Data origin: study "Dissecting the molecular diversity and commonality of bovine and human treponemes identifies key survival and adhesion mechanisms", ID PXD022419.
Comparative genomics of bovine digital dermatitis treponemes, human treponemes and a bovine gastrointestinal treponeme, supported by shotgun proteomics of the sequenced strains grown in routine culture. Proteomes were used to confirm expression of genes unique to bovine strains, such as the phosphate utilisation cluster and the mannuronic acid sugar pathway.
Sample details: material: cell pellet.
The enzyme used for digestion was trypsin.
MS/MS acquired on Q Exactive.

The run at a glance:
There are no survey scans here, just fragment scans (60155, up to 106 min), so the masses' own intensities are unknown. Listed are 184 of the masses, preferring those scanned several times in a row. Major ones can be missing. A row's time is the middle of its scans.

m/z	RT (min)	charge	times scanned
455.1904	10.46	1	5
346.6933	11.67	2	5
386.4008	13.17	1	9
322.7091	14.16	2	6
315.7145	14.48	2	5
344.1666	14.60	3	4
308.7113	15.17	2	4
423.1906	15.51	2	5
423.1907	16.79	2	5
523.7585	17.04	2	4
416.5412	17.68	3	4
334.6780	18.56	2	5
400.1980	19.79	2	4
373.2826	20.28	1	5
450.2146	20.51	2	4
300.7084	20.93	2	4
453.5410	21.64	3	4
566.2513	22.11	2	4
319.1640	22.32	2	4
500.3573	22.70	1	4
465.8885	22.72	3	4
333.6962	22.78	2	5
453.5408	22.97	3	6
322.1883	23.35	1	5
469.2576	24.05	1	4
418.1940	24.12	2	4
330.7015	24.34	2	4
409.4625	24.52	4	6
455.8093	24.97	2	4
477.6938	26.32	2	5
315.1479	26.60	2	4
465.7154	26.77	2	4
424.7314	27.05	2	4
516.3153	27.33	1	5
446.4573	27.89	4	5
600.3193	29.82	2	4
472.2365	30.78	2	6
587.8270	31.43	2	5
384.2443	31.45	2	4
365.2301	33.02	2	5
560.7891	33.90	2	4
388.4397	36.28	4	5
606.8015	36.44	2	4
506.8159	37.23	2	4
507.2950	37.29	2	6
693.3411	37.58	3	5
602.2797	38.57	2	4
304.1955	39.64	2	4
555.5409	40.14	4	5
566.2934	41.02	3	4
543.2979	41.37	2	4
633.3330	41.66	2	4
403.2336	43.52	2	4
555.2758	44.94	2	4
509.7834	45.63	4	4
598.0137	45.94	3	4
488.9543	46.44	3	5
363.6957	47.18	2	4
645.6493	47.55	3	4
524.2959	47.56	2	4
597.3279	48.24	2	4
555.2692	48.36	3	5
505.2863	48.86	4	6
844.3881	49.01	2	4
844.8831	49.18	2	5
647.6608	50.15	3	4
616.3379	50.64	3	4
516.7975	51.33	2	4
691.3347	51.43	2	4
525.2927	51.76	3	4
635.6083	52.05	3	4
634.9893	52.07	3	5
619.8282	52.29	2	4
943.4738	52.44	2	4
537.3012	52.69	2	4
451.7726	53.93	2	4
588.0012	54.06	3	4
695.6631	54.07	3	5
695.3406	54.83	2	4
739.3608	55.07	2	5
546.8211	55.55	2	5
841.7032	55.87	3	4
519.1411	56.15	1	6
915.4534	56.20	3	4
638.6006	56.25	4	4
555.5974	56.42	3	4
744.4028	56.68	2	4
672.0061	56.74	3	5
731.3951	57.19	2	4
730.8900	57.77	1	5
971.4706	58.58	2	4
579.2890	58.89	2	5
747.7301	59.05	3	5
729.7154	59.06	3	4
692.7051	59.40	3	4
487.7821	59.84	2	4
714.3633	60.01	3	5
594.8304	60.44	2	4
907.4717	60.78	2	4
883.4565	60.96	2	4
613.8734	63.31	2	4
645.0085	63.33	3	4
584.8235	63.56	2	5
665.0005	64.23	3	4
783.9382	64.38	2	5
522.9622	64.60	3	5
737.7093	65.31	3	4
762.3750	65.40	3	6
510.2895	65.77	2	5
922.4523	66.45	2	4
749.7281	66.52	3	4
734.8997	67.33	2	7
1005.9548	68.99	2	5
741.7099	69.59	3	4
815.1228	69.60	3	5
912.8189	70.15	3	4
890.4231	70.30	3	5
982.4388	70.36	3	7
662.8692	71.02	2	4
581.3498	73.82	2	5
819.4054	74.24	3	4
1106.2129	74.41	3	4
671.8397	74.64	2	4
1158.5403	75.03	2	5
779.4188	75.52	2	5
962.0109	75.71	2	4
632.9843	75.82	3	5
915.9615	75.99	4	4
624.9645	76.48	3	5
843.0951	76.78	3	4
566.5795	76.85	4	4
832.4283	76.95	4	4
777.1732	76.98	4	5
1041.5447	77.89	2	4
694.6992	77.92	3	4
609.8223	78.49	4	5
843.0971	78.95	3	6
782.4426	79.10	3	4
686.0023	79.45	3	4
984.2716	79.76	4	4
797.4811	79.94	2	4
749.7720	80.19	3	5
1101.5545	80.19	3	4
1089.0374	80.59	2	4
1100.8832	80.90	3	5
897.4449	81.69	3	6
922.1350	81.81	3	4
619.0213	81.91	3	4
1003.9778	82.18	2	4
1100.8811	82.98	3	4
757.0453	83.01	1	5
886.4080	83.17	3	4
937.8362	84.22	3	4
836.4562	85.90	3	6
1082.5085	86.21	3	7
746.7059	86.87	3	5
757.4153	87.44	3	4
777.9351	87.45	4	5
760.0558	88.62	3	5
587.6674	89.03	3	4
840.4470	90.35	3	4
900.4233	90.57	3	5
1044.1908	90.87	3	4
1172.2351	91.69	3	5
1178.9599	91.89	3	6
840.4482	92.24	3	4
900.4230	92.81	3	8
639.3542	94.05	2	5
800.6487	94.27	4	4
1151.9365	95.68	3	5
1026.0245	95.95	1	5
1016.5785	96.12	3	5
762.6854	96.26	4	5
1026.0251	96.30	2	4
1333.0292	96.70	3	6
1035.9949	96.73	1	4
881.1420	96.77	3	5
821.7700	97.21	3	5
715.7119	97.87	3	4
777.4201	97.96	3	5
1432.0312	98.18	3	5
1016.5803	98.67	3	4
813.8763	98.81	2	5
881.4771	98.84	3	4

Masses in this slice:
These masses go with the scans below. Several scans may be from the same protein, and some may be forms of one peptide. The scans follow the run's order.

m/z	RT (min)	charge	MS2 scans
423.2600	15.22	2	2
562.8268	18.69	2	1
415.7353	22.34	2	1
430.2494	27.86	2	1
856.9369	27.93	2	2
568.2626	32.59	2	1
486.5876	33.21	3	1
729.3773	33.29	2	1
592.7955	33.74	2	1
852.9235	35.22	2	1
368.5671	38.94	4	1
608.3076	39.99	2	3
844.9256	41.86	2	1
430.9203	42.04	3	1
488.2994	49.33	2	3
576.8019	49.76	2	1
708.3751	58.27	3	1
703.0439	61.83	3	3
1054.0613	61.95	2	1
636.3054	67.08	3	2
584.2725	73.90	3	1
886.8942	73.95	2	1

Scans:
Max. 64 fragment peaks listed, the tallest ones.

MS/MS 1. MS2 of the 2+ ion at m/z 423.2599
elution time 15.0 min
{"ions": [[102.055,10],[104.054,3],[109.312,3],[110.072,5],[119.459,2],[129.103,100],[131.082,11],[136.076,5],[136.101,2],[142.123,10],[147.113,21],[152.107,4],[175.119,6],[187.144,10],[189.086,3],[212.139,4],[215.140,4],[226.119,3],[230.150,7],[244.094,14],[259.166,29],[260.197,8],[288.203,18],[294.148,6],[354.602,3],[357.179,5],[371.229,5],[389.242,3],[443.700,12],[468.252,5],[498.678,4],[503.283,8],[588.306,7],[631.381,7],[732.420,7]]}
Matched peaks:
102.055	imm E
129.103	y1-H2O
147.113	y1
187.144	a2
215.140	b2
260.197	y2
357.179	internal-NEL
371.229	y3-H2O
389.242	y3
503.283	y4
631.381	y5
732.420	y6
Possible sequences:
1) LTKNELK (0.95)

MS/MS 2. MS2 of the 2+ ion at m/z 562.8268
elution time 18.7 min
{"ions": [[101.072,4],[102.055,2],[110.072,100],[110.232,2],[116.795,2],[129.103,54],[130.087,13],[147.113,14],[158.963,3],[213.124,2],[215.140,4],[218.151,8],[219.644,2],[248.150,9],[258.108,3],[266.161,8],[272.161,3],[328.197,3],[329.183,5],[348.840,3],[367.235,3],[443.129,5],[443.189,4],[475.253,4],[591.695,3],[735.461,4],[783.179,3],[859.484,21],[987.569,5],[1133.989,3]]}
Matched peaks:
101.072	imm Q
102.055	imm E
110.072	imm H
129.103	y1-H2O
130.087	y1-NH3
147.113	y1
215.140	internal-IT
218.151	y2
248.150	b2-H2O
258.108	internal-EQ
266.161	b2
272.161	internal-GIT
328.197	y3-H2O
329.183	y3-NH3
475.253	y4
859.484	y8
987.569	y9
Possible sequences:
1) HKGITLEQAK (0.99)

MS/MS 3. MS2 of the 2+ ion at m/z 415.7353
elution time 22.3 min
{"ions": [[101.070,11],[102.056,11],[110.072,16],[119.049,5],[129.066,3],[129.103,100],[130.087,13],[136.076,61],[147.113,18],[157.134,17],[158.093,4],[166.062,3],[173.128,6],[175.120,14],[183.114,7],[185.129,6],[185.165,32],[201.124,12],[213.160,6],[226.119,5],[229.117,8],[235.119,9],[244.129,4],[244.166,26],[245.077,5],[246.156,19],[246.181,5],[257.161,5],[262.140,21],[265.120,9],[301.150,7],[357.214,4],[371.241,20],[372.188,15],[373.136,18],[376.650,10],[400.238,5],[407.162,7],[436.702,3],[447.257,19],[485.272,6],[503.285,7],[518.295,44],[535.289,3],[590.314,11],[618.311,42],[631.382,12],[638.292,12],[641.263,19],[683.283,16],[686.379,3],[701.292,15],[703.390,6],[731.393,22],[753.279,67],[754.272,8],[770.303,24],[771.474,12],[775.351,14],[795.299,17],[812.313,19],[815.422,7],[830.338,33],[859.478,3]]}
Matched peaks:
101.070	imm Q
102.056	imm E
129.103	y1-H2O
130.087	y1-NH3
147.113	y1
185.165	a2
213.160	b2
246.181	y2
357.214	y3-NH3
485.272	y4-H2O
503.285	y4
618.311	y5
731.393	y6
Possible sequences:
1) VLDEQVK (0.99)

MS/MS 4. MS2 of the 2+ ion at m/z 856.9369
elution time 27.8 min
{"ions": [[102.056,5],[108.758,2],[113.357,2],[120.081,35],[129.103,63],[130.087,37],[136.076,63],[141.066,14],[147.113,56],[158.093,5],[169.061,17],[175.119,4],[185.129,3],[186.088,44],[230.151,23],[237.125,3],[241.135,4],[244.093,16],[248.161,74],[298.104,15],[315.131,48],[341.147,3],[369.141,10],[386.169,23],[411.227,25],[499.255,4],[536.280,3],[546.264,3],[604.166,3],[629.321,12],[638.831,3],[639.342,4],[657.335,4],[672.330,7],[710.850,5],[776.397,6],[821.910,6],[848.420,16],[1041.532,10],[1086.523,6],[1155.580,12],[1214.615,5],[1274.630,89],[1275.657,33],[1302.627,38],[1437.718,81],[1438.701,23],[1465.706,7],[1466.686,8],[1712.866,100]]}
Matched peaks: none
Possible sequences: not identified

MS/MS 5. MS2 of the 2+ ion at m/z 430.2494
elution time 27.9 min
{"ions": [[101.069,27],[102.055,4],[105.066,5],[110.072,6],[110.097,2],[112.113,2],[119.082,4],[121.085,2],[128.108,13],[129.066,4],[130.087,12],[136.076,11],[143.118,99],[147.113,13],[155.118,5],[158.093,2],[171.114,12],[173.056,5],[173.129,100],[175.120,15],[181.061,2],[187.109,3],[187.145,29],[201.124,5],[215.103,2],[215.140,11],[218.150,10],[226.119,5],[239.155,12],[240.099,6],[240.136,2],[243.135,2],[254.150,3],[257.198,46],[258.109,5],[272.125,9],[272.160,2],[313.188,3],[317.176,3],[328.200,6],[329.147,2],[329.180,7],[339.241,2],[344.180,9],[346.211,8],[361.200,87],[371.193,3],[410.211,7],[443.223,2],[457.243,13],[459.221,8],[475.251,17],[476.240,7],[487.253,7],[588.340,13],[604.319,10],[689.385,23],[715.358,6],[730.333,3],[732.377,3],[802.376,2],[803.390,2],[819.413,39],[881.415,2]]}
Against scan 2, the neutral mass is about 265.15 Da lighter. The peaks in common include scan 2's y1, y2 and y4.
Matched peaks:
102.055	imm E
130.087	y1-NH3
143.118	a2
147.113	y1
171.114	b2
201.124	y2-NH3
218.150	y2
254.150	b3-H2O
272.160	b3
328.200	y3-H2O
329.147	internal-EQA
329.180	y3-NH3
344.180	internal-TLE
346.211	y3
371.193	internal-LEQ
457.243	y4-H2O
475.251	y4
588.340	y5
689.385	y6
Possible sequences:
1) GITLEQAK (0.99)

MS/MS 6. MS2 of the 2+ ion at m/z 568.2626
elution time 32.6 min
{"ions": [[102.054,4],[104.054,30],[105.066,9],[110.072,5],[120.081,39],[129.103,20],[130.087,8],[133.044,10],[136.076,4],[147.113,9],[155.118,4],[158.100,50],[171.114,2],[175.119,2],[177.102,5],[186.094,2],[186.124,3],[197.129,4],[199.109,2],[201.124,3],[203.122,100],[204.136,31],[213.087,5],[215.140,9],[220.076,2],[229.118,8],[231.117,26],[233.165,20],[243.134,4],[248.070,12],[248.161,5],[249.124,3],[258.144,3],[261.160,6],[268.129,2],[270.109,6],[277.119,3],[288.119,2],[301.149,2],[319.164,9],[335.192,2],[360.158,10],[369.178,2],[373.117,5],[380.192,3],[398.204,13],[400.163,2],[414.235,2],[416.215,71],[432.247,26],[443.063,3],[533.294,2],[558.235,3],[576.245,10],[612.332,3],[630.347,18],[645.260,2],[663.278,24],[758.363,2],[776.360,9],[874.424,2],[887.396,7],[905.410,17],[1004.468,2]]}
Matched peaks:
104.054	imm M
129.103	y1-H2O
130.087	y1-NH3
133.044	imm C(cam)
147.113	y1
186.124	y2-H2O
201.124	internal-IS
203.122	a2
204.136	y2
213.087	internal-PD
215.140	internal-EI-CO
220.076	internal-SC[Carbamidomethyl]-CO
229.118	internal-VE
231.117	b2
243.134	internal-EI
248.070	internal-SC[Carbamidomethyl]
270.109	internal-PDG
301.149	y3-H2O
319.164	y3
360.158	b3
373.117	internal-C[Carbamidomethyl]PD
398.204	y4-H2O
416.215	y4
558.235	y5-H2O
576.245	y5
645.260	y6-H2O
663.278	y6
758.363	y7-H2O
776.360	y7
887.396	y8-H2O
905.410	y8
1004.468	y9
Possible sequences:
1) MVEISC[Carbamidomethyl]PDGK (0.99)
Probably co-isolated: IFEDPTPSTK, charge 2, m/z 567.79; its peaks: y2 248.161, b2 261.160, y3 335.192, y4 432.247, y5 533.294, y6 630.347

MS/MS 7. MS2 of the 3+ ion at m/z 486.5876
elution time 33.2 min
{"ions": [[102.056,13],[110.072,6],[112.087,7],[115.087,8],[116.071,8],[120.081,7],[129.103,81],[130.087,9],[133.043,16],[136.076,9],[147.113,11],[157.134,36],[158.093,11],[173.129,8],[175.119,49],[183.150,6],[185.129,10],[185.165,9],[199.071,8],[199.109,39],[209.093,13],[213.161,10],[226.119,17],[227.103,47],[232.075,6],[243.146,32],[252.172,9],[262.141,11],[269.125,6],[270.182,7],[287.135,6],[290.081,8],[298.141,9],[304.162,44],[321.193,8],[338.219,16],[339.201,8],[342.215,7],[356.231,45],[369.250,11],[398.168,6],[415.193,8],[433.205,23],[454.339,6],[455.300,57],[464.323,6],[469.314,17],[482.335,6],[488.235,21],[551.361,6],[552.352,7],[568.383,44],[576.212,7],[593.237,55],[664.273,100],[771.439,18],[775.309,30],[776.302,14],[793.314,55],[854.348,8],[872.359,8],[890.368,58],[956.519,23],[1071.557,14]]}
Matched peaks:
102.056	imm E
112.087	imm R-NH3
133.043	imm C(cam)
158.093	y1-NH3
175.119	y1
185.165	internal-LV-CO
199.109	internal-PE-CO
209.093	internal-PE-H2O
213.161	internal-LV
226.119	b2-NH3
227.103	internal-PE
232.075	internal-AC[Carbamidomethyl]
243.146	b2
287.135	y2-NH3
290.081	internal-C[Carbamidomethyl]E
298.141	internal-PEA
304.162	y2
338.219	b3-H2O
339.201	b3-NH3
356.231	b3
415.193	y3-H2O
433.205	y3
454.339	internal-KLVL
455.300	b4
551.361	b5-NH3
568.383	b5
576.212	y4-NH3
593.237	y4
664.273	y5
775.309	y6-H2O
793.314	y6
872.359	y7-H2O
890.368	y7
Possible sequences:
1) NKLVLPEAC[Carbamidomethyl]EER (0.99)

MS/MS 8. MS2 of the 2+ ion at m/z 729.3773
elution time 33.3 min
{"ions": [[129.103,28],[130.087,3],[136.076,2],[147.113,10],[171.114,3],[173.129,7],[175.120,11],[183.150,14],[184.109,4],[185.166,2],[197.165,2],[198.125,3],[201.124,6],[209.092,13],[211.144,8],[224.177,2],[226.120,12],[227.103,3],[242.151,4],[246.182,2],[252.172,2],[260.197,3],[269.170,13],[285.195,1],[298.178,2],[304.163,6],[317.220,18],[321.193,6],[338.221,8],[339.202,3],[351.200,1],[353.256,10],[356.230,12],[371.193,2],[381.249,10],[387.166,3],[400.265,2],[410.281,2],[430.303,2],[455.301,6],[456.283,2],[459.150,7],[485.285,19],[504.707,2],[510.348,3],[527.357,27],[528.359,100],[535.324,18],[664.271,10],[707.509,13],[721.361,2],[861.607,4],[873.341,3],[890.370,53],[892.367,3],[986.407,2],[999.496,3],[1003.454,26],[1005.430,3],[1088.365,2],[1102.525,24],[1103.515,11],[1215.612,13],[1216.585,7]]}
The same neutral mass as scan 7, in a different charge state and at about the same time. The peaks in common include scan 7's b3, b4, y1, y2, y5 and y7.
Matched peaks:
175.120	y1
226.120	b2-NH3
304.163	y2
338.221	b3-H2O
339.202	b3-NH3
356.230	b3
455.301	b4
664.271	y5
873.341	y7-NH3
890.370	y7
1003.454	y8
1102.525	y9
1215.612	y10
Possible sequences:
1) NKLVLPEAC[Carbamidomethyl]EER (0.99)

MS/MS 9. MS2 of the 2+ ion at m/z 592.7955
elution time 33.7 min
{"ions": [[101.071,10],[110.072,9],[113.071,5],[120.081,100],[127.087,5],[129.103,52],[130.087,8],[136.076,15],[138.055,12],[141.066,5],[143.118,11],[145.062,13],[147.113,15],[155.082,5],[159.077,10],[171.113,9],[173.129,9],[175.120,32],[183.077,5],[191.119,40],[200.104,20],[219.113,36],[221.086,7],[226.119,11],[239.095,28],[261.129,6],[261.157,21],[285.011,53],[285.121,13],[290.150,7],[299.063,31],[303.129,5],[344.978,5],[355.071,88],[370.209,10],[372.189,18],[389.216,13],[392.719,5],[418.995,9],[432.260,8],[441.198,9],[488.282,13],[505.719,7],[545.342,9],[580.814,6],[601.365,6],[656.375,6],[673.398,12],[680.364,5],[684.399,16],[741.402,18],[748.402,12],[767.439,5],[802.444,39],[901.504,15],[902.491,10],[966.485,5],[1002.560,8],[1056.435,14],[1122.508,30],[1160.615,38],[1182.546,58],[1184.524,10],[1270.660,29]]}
Matched peaks:
101.071	imm Q
120.081	imm F
129.103	y1-H2O
130.087	y1-NH3
147.113	y1
191.119	a2
219.113	b2
261.157	y2
290.150	b3
372.189	y3-NH3
389.216	y3
488.282	y4
601.365	y5
748.402	y6
966.485	y8
Possible sequences:
1) FAAM[Oxidation]M[Oxidation]LVQNK (0.99)
Probably co-isolated: SGTGLAQGTTVEQLKER, charge 3, m/z 592.32; its peaks: b2 145.062, y1 175.120, b4 303.129, y3 432.260, y4 545.342, y5 673.398, y6 802.444, y8 1002.560

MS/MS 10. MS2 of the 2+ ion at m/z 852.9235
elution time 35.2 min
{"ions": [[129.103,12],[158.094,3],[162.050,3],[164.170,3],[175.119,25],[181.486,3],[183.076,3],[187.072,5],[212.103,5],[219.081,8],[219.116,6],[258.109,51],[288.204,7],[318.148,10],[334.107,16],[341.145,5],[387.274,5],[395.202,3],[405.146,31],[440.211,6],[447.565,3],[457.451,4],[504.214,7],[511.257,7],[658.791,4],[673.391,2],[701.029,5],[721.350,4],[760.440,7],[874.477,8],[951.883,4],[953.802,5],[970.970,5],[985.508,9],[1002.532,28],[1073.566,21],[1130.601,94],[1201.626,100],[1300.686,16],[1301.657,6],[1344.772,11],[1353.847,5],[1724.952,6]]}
Matched peaks:
158.094	y1-NH3
175.119	y1
187.072	b2
219.081	internal-AM[Oxidation]
258.109	b3
288.204	y2
318.148	internal-AM[Oxidation]V
334.107	internal-DAM[Oxidation]
341.145	b4-CH4SO
387.274	y3
405.146	b4
504.214	b5
673.391	y6
760.440	y7
874.477	y8
985.508	y9-NH3
1002.532	y9
1073.566	y10
1130.601	y11
1201.626	y12
1300.686	y13
Possible sequences:
1) ADAM[Oxidation]VAGAQNSTANVLR (0.99)

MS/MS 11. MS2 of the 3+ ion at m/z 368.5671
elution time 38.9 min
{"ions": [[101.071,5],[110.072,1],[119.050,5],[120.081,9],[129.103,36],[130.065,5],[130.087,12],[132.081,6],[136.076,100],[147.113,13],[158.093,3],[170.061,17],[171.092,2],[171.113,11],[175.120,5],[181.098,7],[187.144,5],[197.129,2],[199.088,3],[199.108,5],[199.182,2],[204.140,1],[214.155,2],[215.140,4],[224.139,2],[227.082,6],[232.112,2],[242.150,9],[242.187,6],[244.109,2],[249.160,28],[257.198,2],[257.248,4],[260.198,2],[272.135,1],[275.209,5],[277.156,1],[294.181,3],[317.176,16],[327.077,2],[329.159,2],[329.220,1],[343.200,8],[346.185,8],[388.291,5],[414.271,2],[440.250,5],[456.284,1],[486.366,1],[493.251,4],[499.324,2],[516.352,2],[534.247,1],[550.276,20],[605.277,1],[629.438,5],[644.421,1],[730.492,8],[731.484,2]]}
Matched peaks:
101.071	imm Q
129.103	y1-H2O
130.087	y1-NH3
136.076	imm Y
147.113	y1
171.113	internal-PT-CO
181.098	internal-PT-H2O
187.144	internal-TL-CO
197.129	internal-TL-H2O
199.108	internal-PT
214.155	internal-LQ-CO
215.140	internal-TL
242.150	internal-LQ
242.187	internal-LK
249.160	a2
257.198	y2-H2O
275.209	y2
277.156	b2
343.200	internal-TLQ
388.291	y3
414.271	y7 2+
440.250	internal-PTLQ
456.284	internal-TLQL
499.324	y4-NH3
516.352	y4
629.438	y5
730.492	y6
Possible sequences:
1) YLPTLQLKK (0.99)

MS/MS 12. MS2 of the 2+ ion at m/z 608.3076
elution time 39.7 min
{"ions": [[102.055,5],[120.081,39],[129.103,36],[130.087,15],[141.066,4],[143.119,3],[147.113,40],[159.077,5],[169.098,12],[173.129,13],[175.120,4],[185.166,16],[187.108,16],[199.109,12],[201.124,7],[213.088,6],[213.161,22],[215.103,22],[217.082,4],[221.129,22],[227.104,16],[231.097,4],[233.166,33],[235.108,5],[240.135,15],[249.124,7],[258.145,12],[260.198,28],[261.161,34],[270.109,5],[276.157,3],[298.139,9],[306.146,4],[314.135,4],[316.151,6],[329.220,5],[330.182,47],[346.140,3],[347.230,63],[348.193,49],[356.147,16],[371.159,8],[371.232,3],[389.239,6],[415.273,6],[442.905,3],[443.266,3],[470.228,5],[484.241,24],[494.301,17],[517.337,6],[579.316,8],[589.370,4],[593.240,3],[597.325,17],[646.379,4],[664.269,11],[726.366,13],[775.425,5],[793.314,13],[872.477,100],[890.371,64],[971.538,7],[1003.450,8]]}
Relative to scan 8, this peptide measures about 242.14 Da lighter. Shared peaks include scan 8's y1, y5, y7 and y8. Shifted by that mass: scan 8's b4 to 213.161 (b2 here).
Matched peaks:
102.055	imm E
175.120	y1
185.166	a2
213.161	b2
593.240	y4
664.269	y5
793.314	y6
890.371	y7
1003.450	y8
Possible sequences:
1) LVLPEAC[Carbamidomethyl]EER (0.90)
Probably co-isolated: VDTFGTETVPEEKIEK, charge 3, m/z 607.98; its peaks: y1 147.113, b2 215.103, y2 276.157, b3 316.151, y3 389.239, y4 517.337, y5 646.379, y6 775.425, y7 872.477, y8 971.538

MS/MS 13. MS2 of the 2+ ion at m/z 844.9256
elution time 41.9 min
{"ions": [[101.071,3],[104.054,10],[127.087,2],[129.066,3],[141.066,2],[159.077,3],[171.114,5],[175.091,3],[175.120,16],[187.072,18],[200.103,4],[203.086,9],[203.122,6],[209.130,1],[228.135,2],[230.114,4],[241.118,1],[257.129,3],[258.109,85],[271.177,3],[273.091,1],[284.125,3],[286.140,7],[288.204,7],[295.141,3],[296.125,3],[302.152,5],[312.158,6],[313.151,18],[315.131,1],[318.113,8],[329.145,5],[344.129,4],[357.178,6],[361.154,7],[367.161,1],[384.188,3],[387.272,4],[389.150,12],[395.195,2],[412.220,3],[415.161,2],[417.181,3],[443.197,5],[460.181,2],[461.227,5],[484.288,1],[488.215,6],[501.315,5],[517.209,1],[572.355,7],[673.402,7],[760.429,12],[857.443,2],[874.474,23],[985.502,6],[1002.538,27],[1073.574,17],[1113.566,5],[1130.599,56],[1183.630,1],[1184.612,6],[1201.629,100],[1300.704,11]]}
Relative to scan 10, the neutral mass is about 16.00 Da lighter. The peaks in common include scan 10's y6, y7, y8, y9, y10, y11, y12 and y13. Moved by the same mass: that scan's b4 to 389.150, b5 to 488.215.
Matched peaks:
101.071	imm Q
104.054	imm M
129.066	internal-AG
159.077	a2
171.114	internal-VA
175.091	internal-AM-CO
175.120	y1
187.072	b2
200.103	internal-AQ
203.086	internal-AM
228.135	internal-VAG
230.114	a3
258.109	b3
271.177	y2-NH3
288.204	y2
302.152	internal-AMV
318.113	internal-DAM
361.154	a4
387.272	y3
389.150	b4
417.181	internal-DAMV
484.288	y4-NH3
488.215	b5
501.315	y4
572.355	y5
673.402	y6
760.429	y7
857.443	y8-NH3
874.474	y8
985.502	y9-NH3
1002.538	y9
1073.574	y10
1113.566	y11-NH3
1130.599	y11
1183.630	y12-H2O
1184.612	y12-NH3
1201.629	y12
1300.704	y13
Possible sequences:
1) ADAMVAGAQNSTANVLR (0.99)

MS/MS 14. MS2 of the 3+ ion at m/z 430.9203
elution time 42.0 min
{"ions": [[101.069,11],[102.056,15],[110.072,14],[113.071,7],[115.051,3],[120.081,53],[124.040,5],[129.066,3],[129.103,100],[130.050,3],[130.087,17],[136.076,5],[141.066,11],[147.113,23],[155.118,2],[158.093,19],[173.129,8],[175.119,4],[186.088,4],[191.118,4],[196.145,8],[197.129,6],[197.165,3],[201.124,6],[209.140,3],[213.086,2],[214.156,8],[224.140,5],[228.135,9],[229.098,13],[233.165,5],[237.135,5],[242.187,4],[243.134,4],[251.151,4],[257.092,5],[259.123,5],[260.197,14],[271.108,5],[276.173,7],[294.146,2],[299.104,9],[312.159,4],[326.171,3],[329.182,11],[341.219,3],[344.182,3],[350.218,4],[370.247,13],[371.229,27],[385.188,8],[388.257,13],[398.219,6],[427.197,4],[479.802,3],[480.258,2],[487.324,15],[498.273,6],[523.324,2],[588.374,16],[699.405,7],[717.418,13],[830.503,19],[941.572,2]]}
Matched peaks:
102.056	imm E
120.081	imm F
129.103	y1-H2O
130.087	y1-NH3
147.113	y1
158.093	a2
186.088	b2
242.187	y2-H2O
260.197	y2
326.171	internal-LET-H2O
329.182	internal-TVQ
341.219	internal-VQI
344.182	internal-LET
370.247	y3-H2O
371.229	y3-NH3
388.257	y3
479.802	y8 2+
487.324	y4
588.374	y5
699.405	y6-H2O
717.418	y6
830.503	y7
941.572	y8-NH3
Possible sequences:
1) NAFKLETVQIK (0.99)

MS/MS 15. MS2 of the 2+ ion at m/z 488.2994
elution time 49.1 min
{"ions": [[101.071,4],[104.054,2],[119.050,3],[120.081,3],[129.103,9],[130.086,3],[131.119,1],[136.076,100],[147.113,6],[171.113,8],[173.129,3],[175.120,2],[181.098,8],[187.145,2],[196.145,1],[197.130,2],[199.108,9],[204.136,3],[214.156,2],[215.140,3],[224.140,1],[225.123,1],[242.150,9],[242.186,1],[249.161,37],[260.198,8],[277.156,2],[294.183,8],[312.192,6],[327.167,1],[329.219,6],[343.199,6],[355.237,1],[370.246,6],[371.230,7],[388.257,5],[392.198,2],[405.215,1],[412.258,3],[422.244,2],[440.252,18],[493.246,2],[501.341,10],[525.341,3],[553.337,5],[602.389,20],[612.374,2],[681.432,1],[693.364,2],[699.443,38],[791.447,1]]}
Relative to scan 11, this peptide measures about 128.10 Da lighter. Recurring here: scan 11's b2 and y1. Shifted by that mass: that scan's y3 to 260.198 (y2 here), y4 to 388.257 (y3 here), y5 to 501.341 (y4 here), y6 to 602.389 (y5 here).
Matched peaks:
101.071	imm Q
129.103	y1-H2O
130.086	y1-NH3
136.076	imm Y
147.113	y1
171.113	internal-PT-CO
181.098	internal-PT-H2O
187.145	internal-TL-CO
197.130	internal-TL-H2O
199.108	internal-PT
214.156	internal-LQ-CO
215.140	internal-TL
242.150	internal-LQ
242.186	y2-H2O
249.161	a2
260.198	y2
277.156	b2
294.183	internal-LPT-H2O
312.192	internal-LPT
343.199	internal-TLQ
355.237	internal-LQL
370.246	y3-H2O
371.230	y3-NH3
388.257	y3
440.252	internal-PTLQ
501.341	y4
553.337	internal-PTLQL
602.389	y5
681.432	y6-H2O
699.443	y6
Possible sequences:
1) YLPTLQLK (0.99)

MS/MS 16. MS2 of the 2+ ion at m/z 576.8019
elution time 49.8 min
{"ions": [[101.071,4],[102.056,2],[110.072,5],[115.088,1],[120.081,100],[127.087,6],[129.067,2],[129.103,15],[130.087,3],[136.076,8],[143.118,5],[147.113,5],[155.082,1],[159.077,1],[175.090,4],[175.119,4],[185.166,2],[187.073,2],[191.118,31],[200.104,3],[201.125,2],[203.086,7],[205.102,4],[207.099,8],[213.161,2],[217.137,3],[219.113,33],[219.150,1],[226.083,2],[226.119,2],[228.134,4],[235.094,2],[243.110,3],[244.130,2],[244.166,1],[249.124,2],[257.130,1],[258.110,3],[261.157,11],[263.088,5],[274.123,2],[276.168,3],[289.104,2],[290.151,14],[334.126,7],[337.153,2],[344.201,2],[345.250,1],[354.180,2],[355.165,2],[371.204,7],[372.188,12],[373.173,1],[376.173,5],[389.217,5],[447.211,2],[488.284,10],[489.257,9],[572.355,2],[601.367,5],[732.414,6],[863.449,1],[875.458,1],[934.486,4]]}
Relative to scan 9, the neutral mass is about 31.99 Da lighter. The peaks in common include that scan's b2, b3, y1, y2, y3, y4 and y5. Moved by the same mass: that scan's y8 to 934.486.
Matched peaks:
101.071	imm Q
120.081	imm F
129.103	y1-H2O
130.087	y1-NH3
147.113	y1
175.090	internal-AM-CO
185.166	internal-LV-CO
191.118	a2
203.086	internal-AM
213.161	internal-LV
219.113	b2
228.134	internal-VQ
235.094	internal-MM-CO
243.110	internal-QN
244.130	y2-NH3
261.157	y2
263.088	internal-MM
274.123	internal-AAM
290.151	b3
334.126	internal-AMM
344.201	internal-MLV
371.204	y3-H2O
372.188	y3-NH3
376.173	internal-MML
389.217	y3
447.211	internal-AMML
488.284	y4
601.367	y5
732.414	y6
863.449	y7
934.486	y8
Possible sequences:
1) FAAMMLVQNK (0.99)

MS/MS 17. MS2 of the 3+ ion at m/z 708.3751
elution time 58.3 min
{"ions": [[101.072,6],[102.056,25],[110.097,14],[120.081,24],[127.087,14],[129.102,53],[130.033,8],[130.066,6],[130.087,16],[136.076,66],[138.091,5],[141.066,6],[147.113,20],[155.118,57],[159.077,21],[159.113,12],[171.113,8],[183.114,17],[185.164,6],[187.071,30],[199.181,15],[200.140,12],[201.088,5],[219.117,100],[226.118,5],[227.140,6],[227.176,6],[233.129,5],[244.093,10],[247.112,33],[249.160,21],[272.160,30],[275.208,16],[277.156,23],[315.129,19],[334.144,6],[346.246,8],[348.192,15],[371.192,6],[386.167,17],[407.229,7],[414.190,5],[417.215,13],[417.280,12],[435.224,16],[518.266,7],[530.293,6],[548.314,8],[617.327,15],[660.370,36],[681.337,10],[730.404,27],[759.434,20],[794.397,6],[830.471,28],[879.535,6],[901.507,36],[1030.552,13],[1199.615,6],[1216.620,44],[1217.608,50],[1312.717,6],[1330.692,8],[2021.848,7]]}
Matched peaks:
102.056	imm E
129.102	y1-H2O
130.087	y1-NH3
136.076	imm Y
141.066	internal-SA-H2O
147.113	y1
159.077	internal-SA
171.113	internal-IG
183.114	b2-CH4SO
187.071	internal-GE
199.181	internal-LI-CO
200.140	internal-AK
201.088	internal-EA
219.117	a2
227.176	internal-LI
244.093	internal-NE
247.112	b2
249.160	internal-LY-CO
272.160	internal-SAL
275.208	y2
277.156	internal-LY
315.129	internal-NEA
334.144	b3
346.246	y3
348.192	internal-ALY
371.192	internal-EAAV
386.167	internal-NEAA
407.229	y8-NH3 2+
417.280	y4
435.224	internal-SALY
518.266	b5
617.327	b6-CH4SO
660.370	y6
681.337	b6
759.434	y7
830.471	y8
901.507	y9
1030.552	y10
1216.620	y12
Possible sequences:
1) M[Oxidation]VSALYLIGEEAAVNEAAKK (0.99)

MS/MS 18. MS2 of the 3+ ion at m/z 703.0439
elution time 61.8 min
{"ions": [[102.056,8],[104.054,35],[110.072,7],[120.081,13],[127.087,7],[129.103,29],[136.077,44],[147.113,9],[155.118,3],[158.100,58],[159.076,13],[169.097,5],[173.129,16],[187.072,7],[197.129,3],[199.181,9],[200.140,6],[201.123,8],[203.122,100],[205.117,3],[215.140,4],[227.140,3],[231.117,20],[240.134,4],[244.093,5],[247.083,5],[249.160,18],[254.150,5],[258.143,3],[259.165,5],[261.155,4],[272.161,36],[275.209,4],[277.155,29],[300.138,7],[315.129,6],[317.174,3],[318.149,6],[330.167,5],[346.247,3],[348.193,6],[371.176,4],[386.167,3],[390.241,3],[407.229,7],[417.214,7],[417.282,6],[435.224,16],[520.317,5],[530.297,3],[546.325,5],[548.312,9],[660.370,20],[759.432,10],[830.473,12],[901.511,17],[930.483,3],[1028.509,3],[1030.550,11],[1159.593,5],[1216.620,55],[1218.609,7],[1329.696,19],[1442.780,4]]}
Against scan 17, this peptide measures about 15.99 Da lighter. The peaks in common include scan 17's y3, y4, y6, y7, y8, y9, y10 and y12. Shifted by that mass: that scan's b2 to 231.117, b3 to 318.149.
Matched peaks:
102.056	imm E
104.054	imm M
129.103	y1-H2O
136.077	imm Y
147.113	y1
159.076	internal-SA
187.072	internal-GE
200.140	internal-AK
203.122	a2
231.117	b2
240.134	internal-VSA-H2O
244.093	internal-NE
249.160	internal-LY-CO
254.150	internal-SAL-H2O
258.143	internal-VSA
272.161	internal-SAL
275.209	y2
277.155	internal-LY
300.138	b3-H2O
315.129	internal-NEA
318.149	b3
346.247	y3
348.193	internal-ALY
371.176	b4-H2O
386.167	internal-NEAA
390.241	internal-LYL
407.229	y8-NH3 2+
417.282	y4
435.224	internal-SALY
546.325	y5
660.370	y6
759.432	y7
830.473	y8
901.511	y9
930.483	y18-NH3 2+
1030.550	y10
1159.593	y11
1216.620	y12
1329.696	y13
1442.780	y14
Possible sequences:
1) MVSALYLIGEEAAVNEAAKK (0.99)

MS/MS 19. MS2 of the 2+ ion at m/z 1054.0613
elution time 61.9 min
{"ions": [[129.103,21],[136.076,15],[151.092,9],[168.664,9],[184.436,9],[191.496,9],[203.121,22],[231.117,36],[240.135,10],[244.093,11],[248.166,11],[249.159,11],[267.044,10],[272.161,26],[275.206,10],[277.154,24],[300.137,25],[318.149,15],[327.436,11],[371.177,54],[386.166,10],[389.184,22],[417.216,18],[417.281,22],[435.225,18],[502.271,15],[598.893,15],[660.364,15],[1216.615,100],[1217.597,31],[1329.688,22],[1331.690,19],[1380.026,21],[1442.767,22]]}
Same neutral mass as scan 18, in a different charge state and at about the same time. Shared peaks include that scan's b2, b3, y2, y4, y6, y12, y13 and y14.
Matched peaks:
129.103	y1-H2O
136.076	imm Y
203.121	a2
231.117	b2
244.093	internal-NE
249.159	internal-LY-CO
272.161	internal-SAL
275.206	y2
277.154	internal-LY
300.137	b3-H2O
318.149	b3
371.177	b4-H2O
386.166	internal-NEAA
389.184	b4
417.281	y4
435.225	internal-SALY
502.271	b5
660.364	y6
1216.615	y12
1329.688	y13
1442.767	y14
Possible sequences:
1) MVSALYLIGEEAAVNEAAKK (0.99)

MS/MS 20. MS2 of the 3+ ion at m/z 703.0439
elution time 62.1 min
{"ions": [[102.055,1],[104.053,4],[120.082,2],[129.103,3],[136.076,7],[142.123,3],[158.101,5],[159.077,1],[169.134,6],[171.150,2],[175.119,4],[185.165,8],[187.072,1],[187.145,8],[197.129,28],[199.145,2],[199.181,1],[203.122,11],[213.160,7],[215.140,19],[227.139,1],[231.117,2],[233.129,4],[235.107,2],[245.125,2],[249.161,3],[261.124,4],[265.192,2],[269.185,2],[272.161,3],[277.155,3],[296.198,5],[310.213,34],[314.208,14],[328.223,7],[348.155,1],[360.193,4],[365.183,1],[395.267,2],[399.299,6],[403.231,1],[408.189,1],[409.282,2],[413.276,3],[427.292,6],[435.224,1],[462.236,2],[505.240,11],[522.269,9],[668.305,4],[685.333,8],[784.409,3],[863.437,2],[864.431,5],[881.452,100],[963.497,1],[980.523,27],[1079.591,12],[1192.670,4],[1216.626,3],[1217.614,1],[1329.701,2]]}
Same precursor as scan 18 and at about the same time. The peaks in common include scan 18's b2, y12 and y13.
Matched peaks:
102.055	imm E
104.053	imm M
129.103	y1-H2O
136.076	imm Y
203.122	a2
231.117	b2
1216.626	y12
1329.701	y13
Possible sequences:
1) MVSALYLIGEEAAVNEAAKK (0.60)
Probably co-isolated: ITLVVPVYPYSR, charge 2, m/z 703.91; its peaks: y1 175.119, b2 215.140, b3 328.223, b4 427.292, y4 522.269, y5 685.333, y7 881.452, y8 980.523, y9 1079.591, y10 1192.670

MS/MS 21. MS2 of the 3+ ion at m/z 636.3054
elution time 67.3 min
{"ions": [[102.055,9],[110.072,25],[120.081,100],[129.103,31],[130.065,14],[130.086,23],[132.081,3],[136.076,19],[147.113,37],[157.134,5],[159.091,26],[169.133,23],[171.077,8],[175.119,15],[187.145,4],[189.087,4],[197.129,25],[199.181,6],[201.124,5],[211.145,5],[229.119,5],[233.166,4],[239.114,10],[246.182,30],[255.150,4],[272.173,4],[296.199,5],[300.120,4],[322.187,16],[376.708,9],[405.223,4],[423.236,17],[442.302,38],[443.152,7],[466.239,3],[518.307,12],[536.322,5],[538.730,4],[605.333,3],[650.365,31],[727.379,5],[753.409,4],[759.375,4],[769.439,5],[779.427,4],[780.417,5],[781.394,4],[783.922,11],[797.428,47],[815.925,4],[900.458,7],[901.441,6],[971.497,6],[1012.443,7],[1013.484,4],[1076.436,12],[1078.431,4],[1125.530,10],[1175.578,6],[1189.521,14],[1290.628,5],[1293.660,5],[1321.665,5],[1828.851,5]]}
Matched peaks:
102.055	imm E
120.081	imm F
136.076	imm Y
159.091	imm W
171.077	b2-H2O
175.119	y1
189.087	b2
300.120	b3-H2O
900.458	y7
971.497	y8
1175.578	y10
Possible sequences:
1) TSEWLDGFASAFYEKR (0.90)
Probably co-isolated: AIHTLNFILDEM[Oxidation]DRNWLPVVK, charge 4, m/z 635.84; its peaks: y1 147.113, y2 246.182, b3 322.187, b4 423.236, y4 442.302, b5 536.322, b6 650.365, b7 797.428

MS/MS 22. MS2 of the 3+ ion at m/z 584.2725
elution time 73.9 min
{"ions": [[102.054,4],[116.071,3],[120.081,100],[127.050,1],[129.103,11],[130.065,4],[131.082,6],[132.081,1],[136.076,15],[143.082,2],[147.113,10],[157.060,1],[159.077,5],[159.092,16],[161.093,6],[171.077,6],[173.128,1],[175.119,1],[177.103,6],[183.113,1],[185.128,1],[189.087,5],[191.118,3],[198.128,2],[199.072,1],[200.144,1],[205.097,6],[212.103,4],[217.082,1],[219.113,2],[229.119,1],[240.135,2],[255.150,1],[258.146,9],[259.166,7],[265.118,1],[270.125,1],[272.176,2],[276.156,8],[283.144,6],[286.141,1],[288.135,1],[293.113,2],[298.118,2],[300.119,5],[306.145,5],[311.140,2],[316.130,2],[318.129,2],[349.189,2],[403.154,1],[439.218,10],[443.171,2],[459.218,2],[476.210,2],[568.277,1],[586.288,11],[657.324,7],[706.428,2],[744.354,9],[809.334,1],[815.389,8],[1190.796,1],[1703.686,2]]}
Against scan 21, this peptide measures about 156.10 Da lighter. Shared peaks include scan 21's b2. Shifted by that mass: scan 21's y7 to 744.354 (y6 here), y8 to 815.389 (y7 here).
Matched peaks:
102.054	imm E
120.081	imm F
129.103	y1-H2O
131.082	internal-AS-CO
136.076	imm Y
147.113	y1
159.077	internal-AS
159.092	imm W
161.093	a2
171.077	b2-H2O
177.103	internal-GF-CO
189.087	b2
191.118	internal-FA-CO
199.072	internal-SE-H2O
205.097	internal-GF
217.082	internal-SE
219.113	internal-FA
229.119	internal-LD
258.146	y2-H2O
265.118	internal-YE-CO
276.156	y2
283.144	internal-FY-CO
286.141	internal-LDG
288.135	internal-EW-CO
293.113	internal-YE
298.118	internal-EW-H2O
300.119	b3-H2O
306.145	internal-FAS
311.140	internal-FY
316.130	internal-EW
318.129	b3
439.218	y3
568.277	y4-H2O
586.288	y4
657.324	y5
744.354	y6
815.389	y7
Possible sequences:
1) TSEWLDGFASAFYEK (0.99)

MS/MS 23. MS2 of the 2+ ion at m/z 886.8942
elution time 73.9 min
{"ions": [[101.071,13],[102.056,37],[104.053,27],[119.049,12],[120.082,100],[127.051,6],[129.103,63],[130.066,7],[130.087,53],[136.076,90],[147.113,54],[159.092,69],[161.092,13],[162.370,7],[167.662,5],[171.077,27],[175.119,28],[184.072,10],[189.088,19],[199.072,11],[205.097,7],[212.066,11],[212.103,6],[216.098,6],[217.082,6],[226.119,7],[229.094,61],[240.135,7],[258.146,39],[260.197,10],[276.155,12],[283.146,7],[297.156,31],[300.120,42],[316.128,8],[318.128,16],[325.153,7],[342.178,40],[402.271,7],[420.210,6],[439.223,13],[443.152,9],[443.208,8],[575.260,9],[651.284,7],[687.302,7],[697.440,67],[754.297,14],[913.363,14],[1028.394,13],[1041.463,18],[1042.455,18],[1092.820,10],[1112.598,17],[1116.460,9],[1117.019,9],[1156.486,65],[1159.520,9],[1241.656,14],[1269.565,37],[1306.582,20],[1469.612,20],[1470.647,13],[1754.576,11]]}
Against scan 22, this peptide measures about 21.98 Da heavier. Recurring here: that scan's b2, b3, y1, y2 and y3.
Matched peaks:
102.056	imm E
120.082	imm F
129.103	y1-H2O
130.087	y1-NH3
136.076	imm Y
147.113	y1
159.092	imm W
161.092	a2
171.077	b2-H2O
189.088	b2
199.072	internal-SE-H2O
205.097	internal-GF
217.082	internal-SE
258.146	y2-H2O
276.155	y2
300.120	b3-H2O
316.128	internal-EW
318.128	b3
439.223	y3
754.297	b6
1116.460	b10
1156.486	y10
1269.565	y11
Possible sequences:
1) TSEWLDGFASAFYEK plus a sodium ion in place of a proton (+21.982 Da), site not determined (0.90)

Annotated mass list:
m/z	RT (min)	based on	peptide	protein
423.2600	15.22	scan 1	LTKNELK	V-type ATP synthase subunit D (A0AAE6IT00)
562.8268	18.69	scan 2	HKGITLEQAK	pta
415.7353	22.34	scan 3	VLDEQVK	V-type ATP synthase subunit D (A0AAE6IT00)
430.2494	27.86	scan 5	GITLEQAK	pta
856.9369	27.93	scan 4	no label	-
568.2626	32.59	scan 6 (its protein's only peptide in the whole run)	MVEISC[Carbamidomethyl]PDGK	Transcriptional regulator, ArsR family (A0A0B7H1X8) (rests on one peptide)
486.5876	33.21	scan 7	NKLVLPEAC[Carbamidomethyl]EER	pta
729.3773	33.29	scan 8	NKLVLPEAC[Carbamidomethyl]EER	pta
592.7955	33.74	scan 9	FAAM[Oxidation]M[Oxidation]LVQNK	pta
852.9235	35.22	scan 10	ADAM[Oxidation]VAGAQNSTANVLR	pta
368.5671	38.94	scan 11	YLPTLQLKK	V-type ATP synthase subunit D (A0AAE6IT00)
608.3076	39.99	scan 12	LVLPEAC[Carbamidomethyl]EER	pta
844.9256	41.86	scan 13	ADAMVAGAQNSTANVLR	pta
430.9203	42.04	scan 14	NAFKLETVQIK	V-type ATP synthase subunit D (A0AAE6IT00)
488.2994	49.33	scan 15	YLPTLQLK	V-type ATP synthase subunit D (A0AAE6IT00)
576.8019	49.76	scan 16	FAAMMLVQNK	pta
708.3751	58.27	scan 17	M[Oxidation]VSALYLIGEEAAVNEAAKK	pta
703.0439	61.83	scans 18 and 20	MVSALYLIGEEAAVNEAAKK	pta
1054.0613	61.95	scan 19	MVSALYLIGEEAAVNEAAKK	pta
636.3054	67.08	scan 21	TSEWLDGFASAFYEKR	pta
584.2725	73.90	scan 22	TSEWLDGFASAFYEK	pta
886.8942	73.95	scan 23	TSEWLDGFASAFYEK + a sodium ion in place of a proton (+21.982 Da) (site open)	pta

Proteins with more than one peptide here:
- Scans 1, 3, 11, 14 and 15: 5 peptides of V-type ATP synthase subunit D (FUT82_04625, A0AAE6IT00, Treponema phagedenis). These scans cover residues 5-11, 23-31, 70-80 and 135-141 of its 205 residues.
- Scans 2, 5, 7, 8, 9, 10, 12, 13, 16, 17, 18, 19, 21, 22 and 23: 9 peptides of Phosphate acetyltransferase (pta, A0A0B7GS72, Treponema phagedenis). These scans cover residues 16-27, 40-59, 74-89, 91-100 and 109-135 of its 335 residues. Scan 20 may belong here too.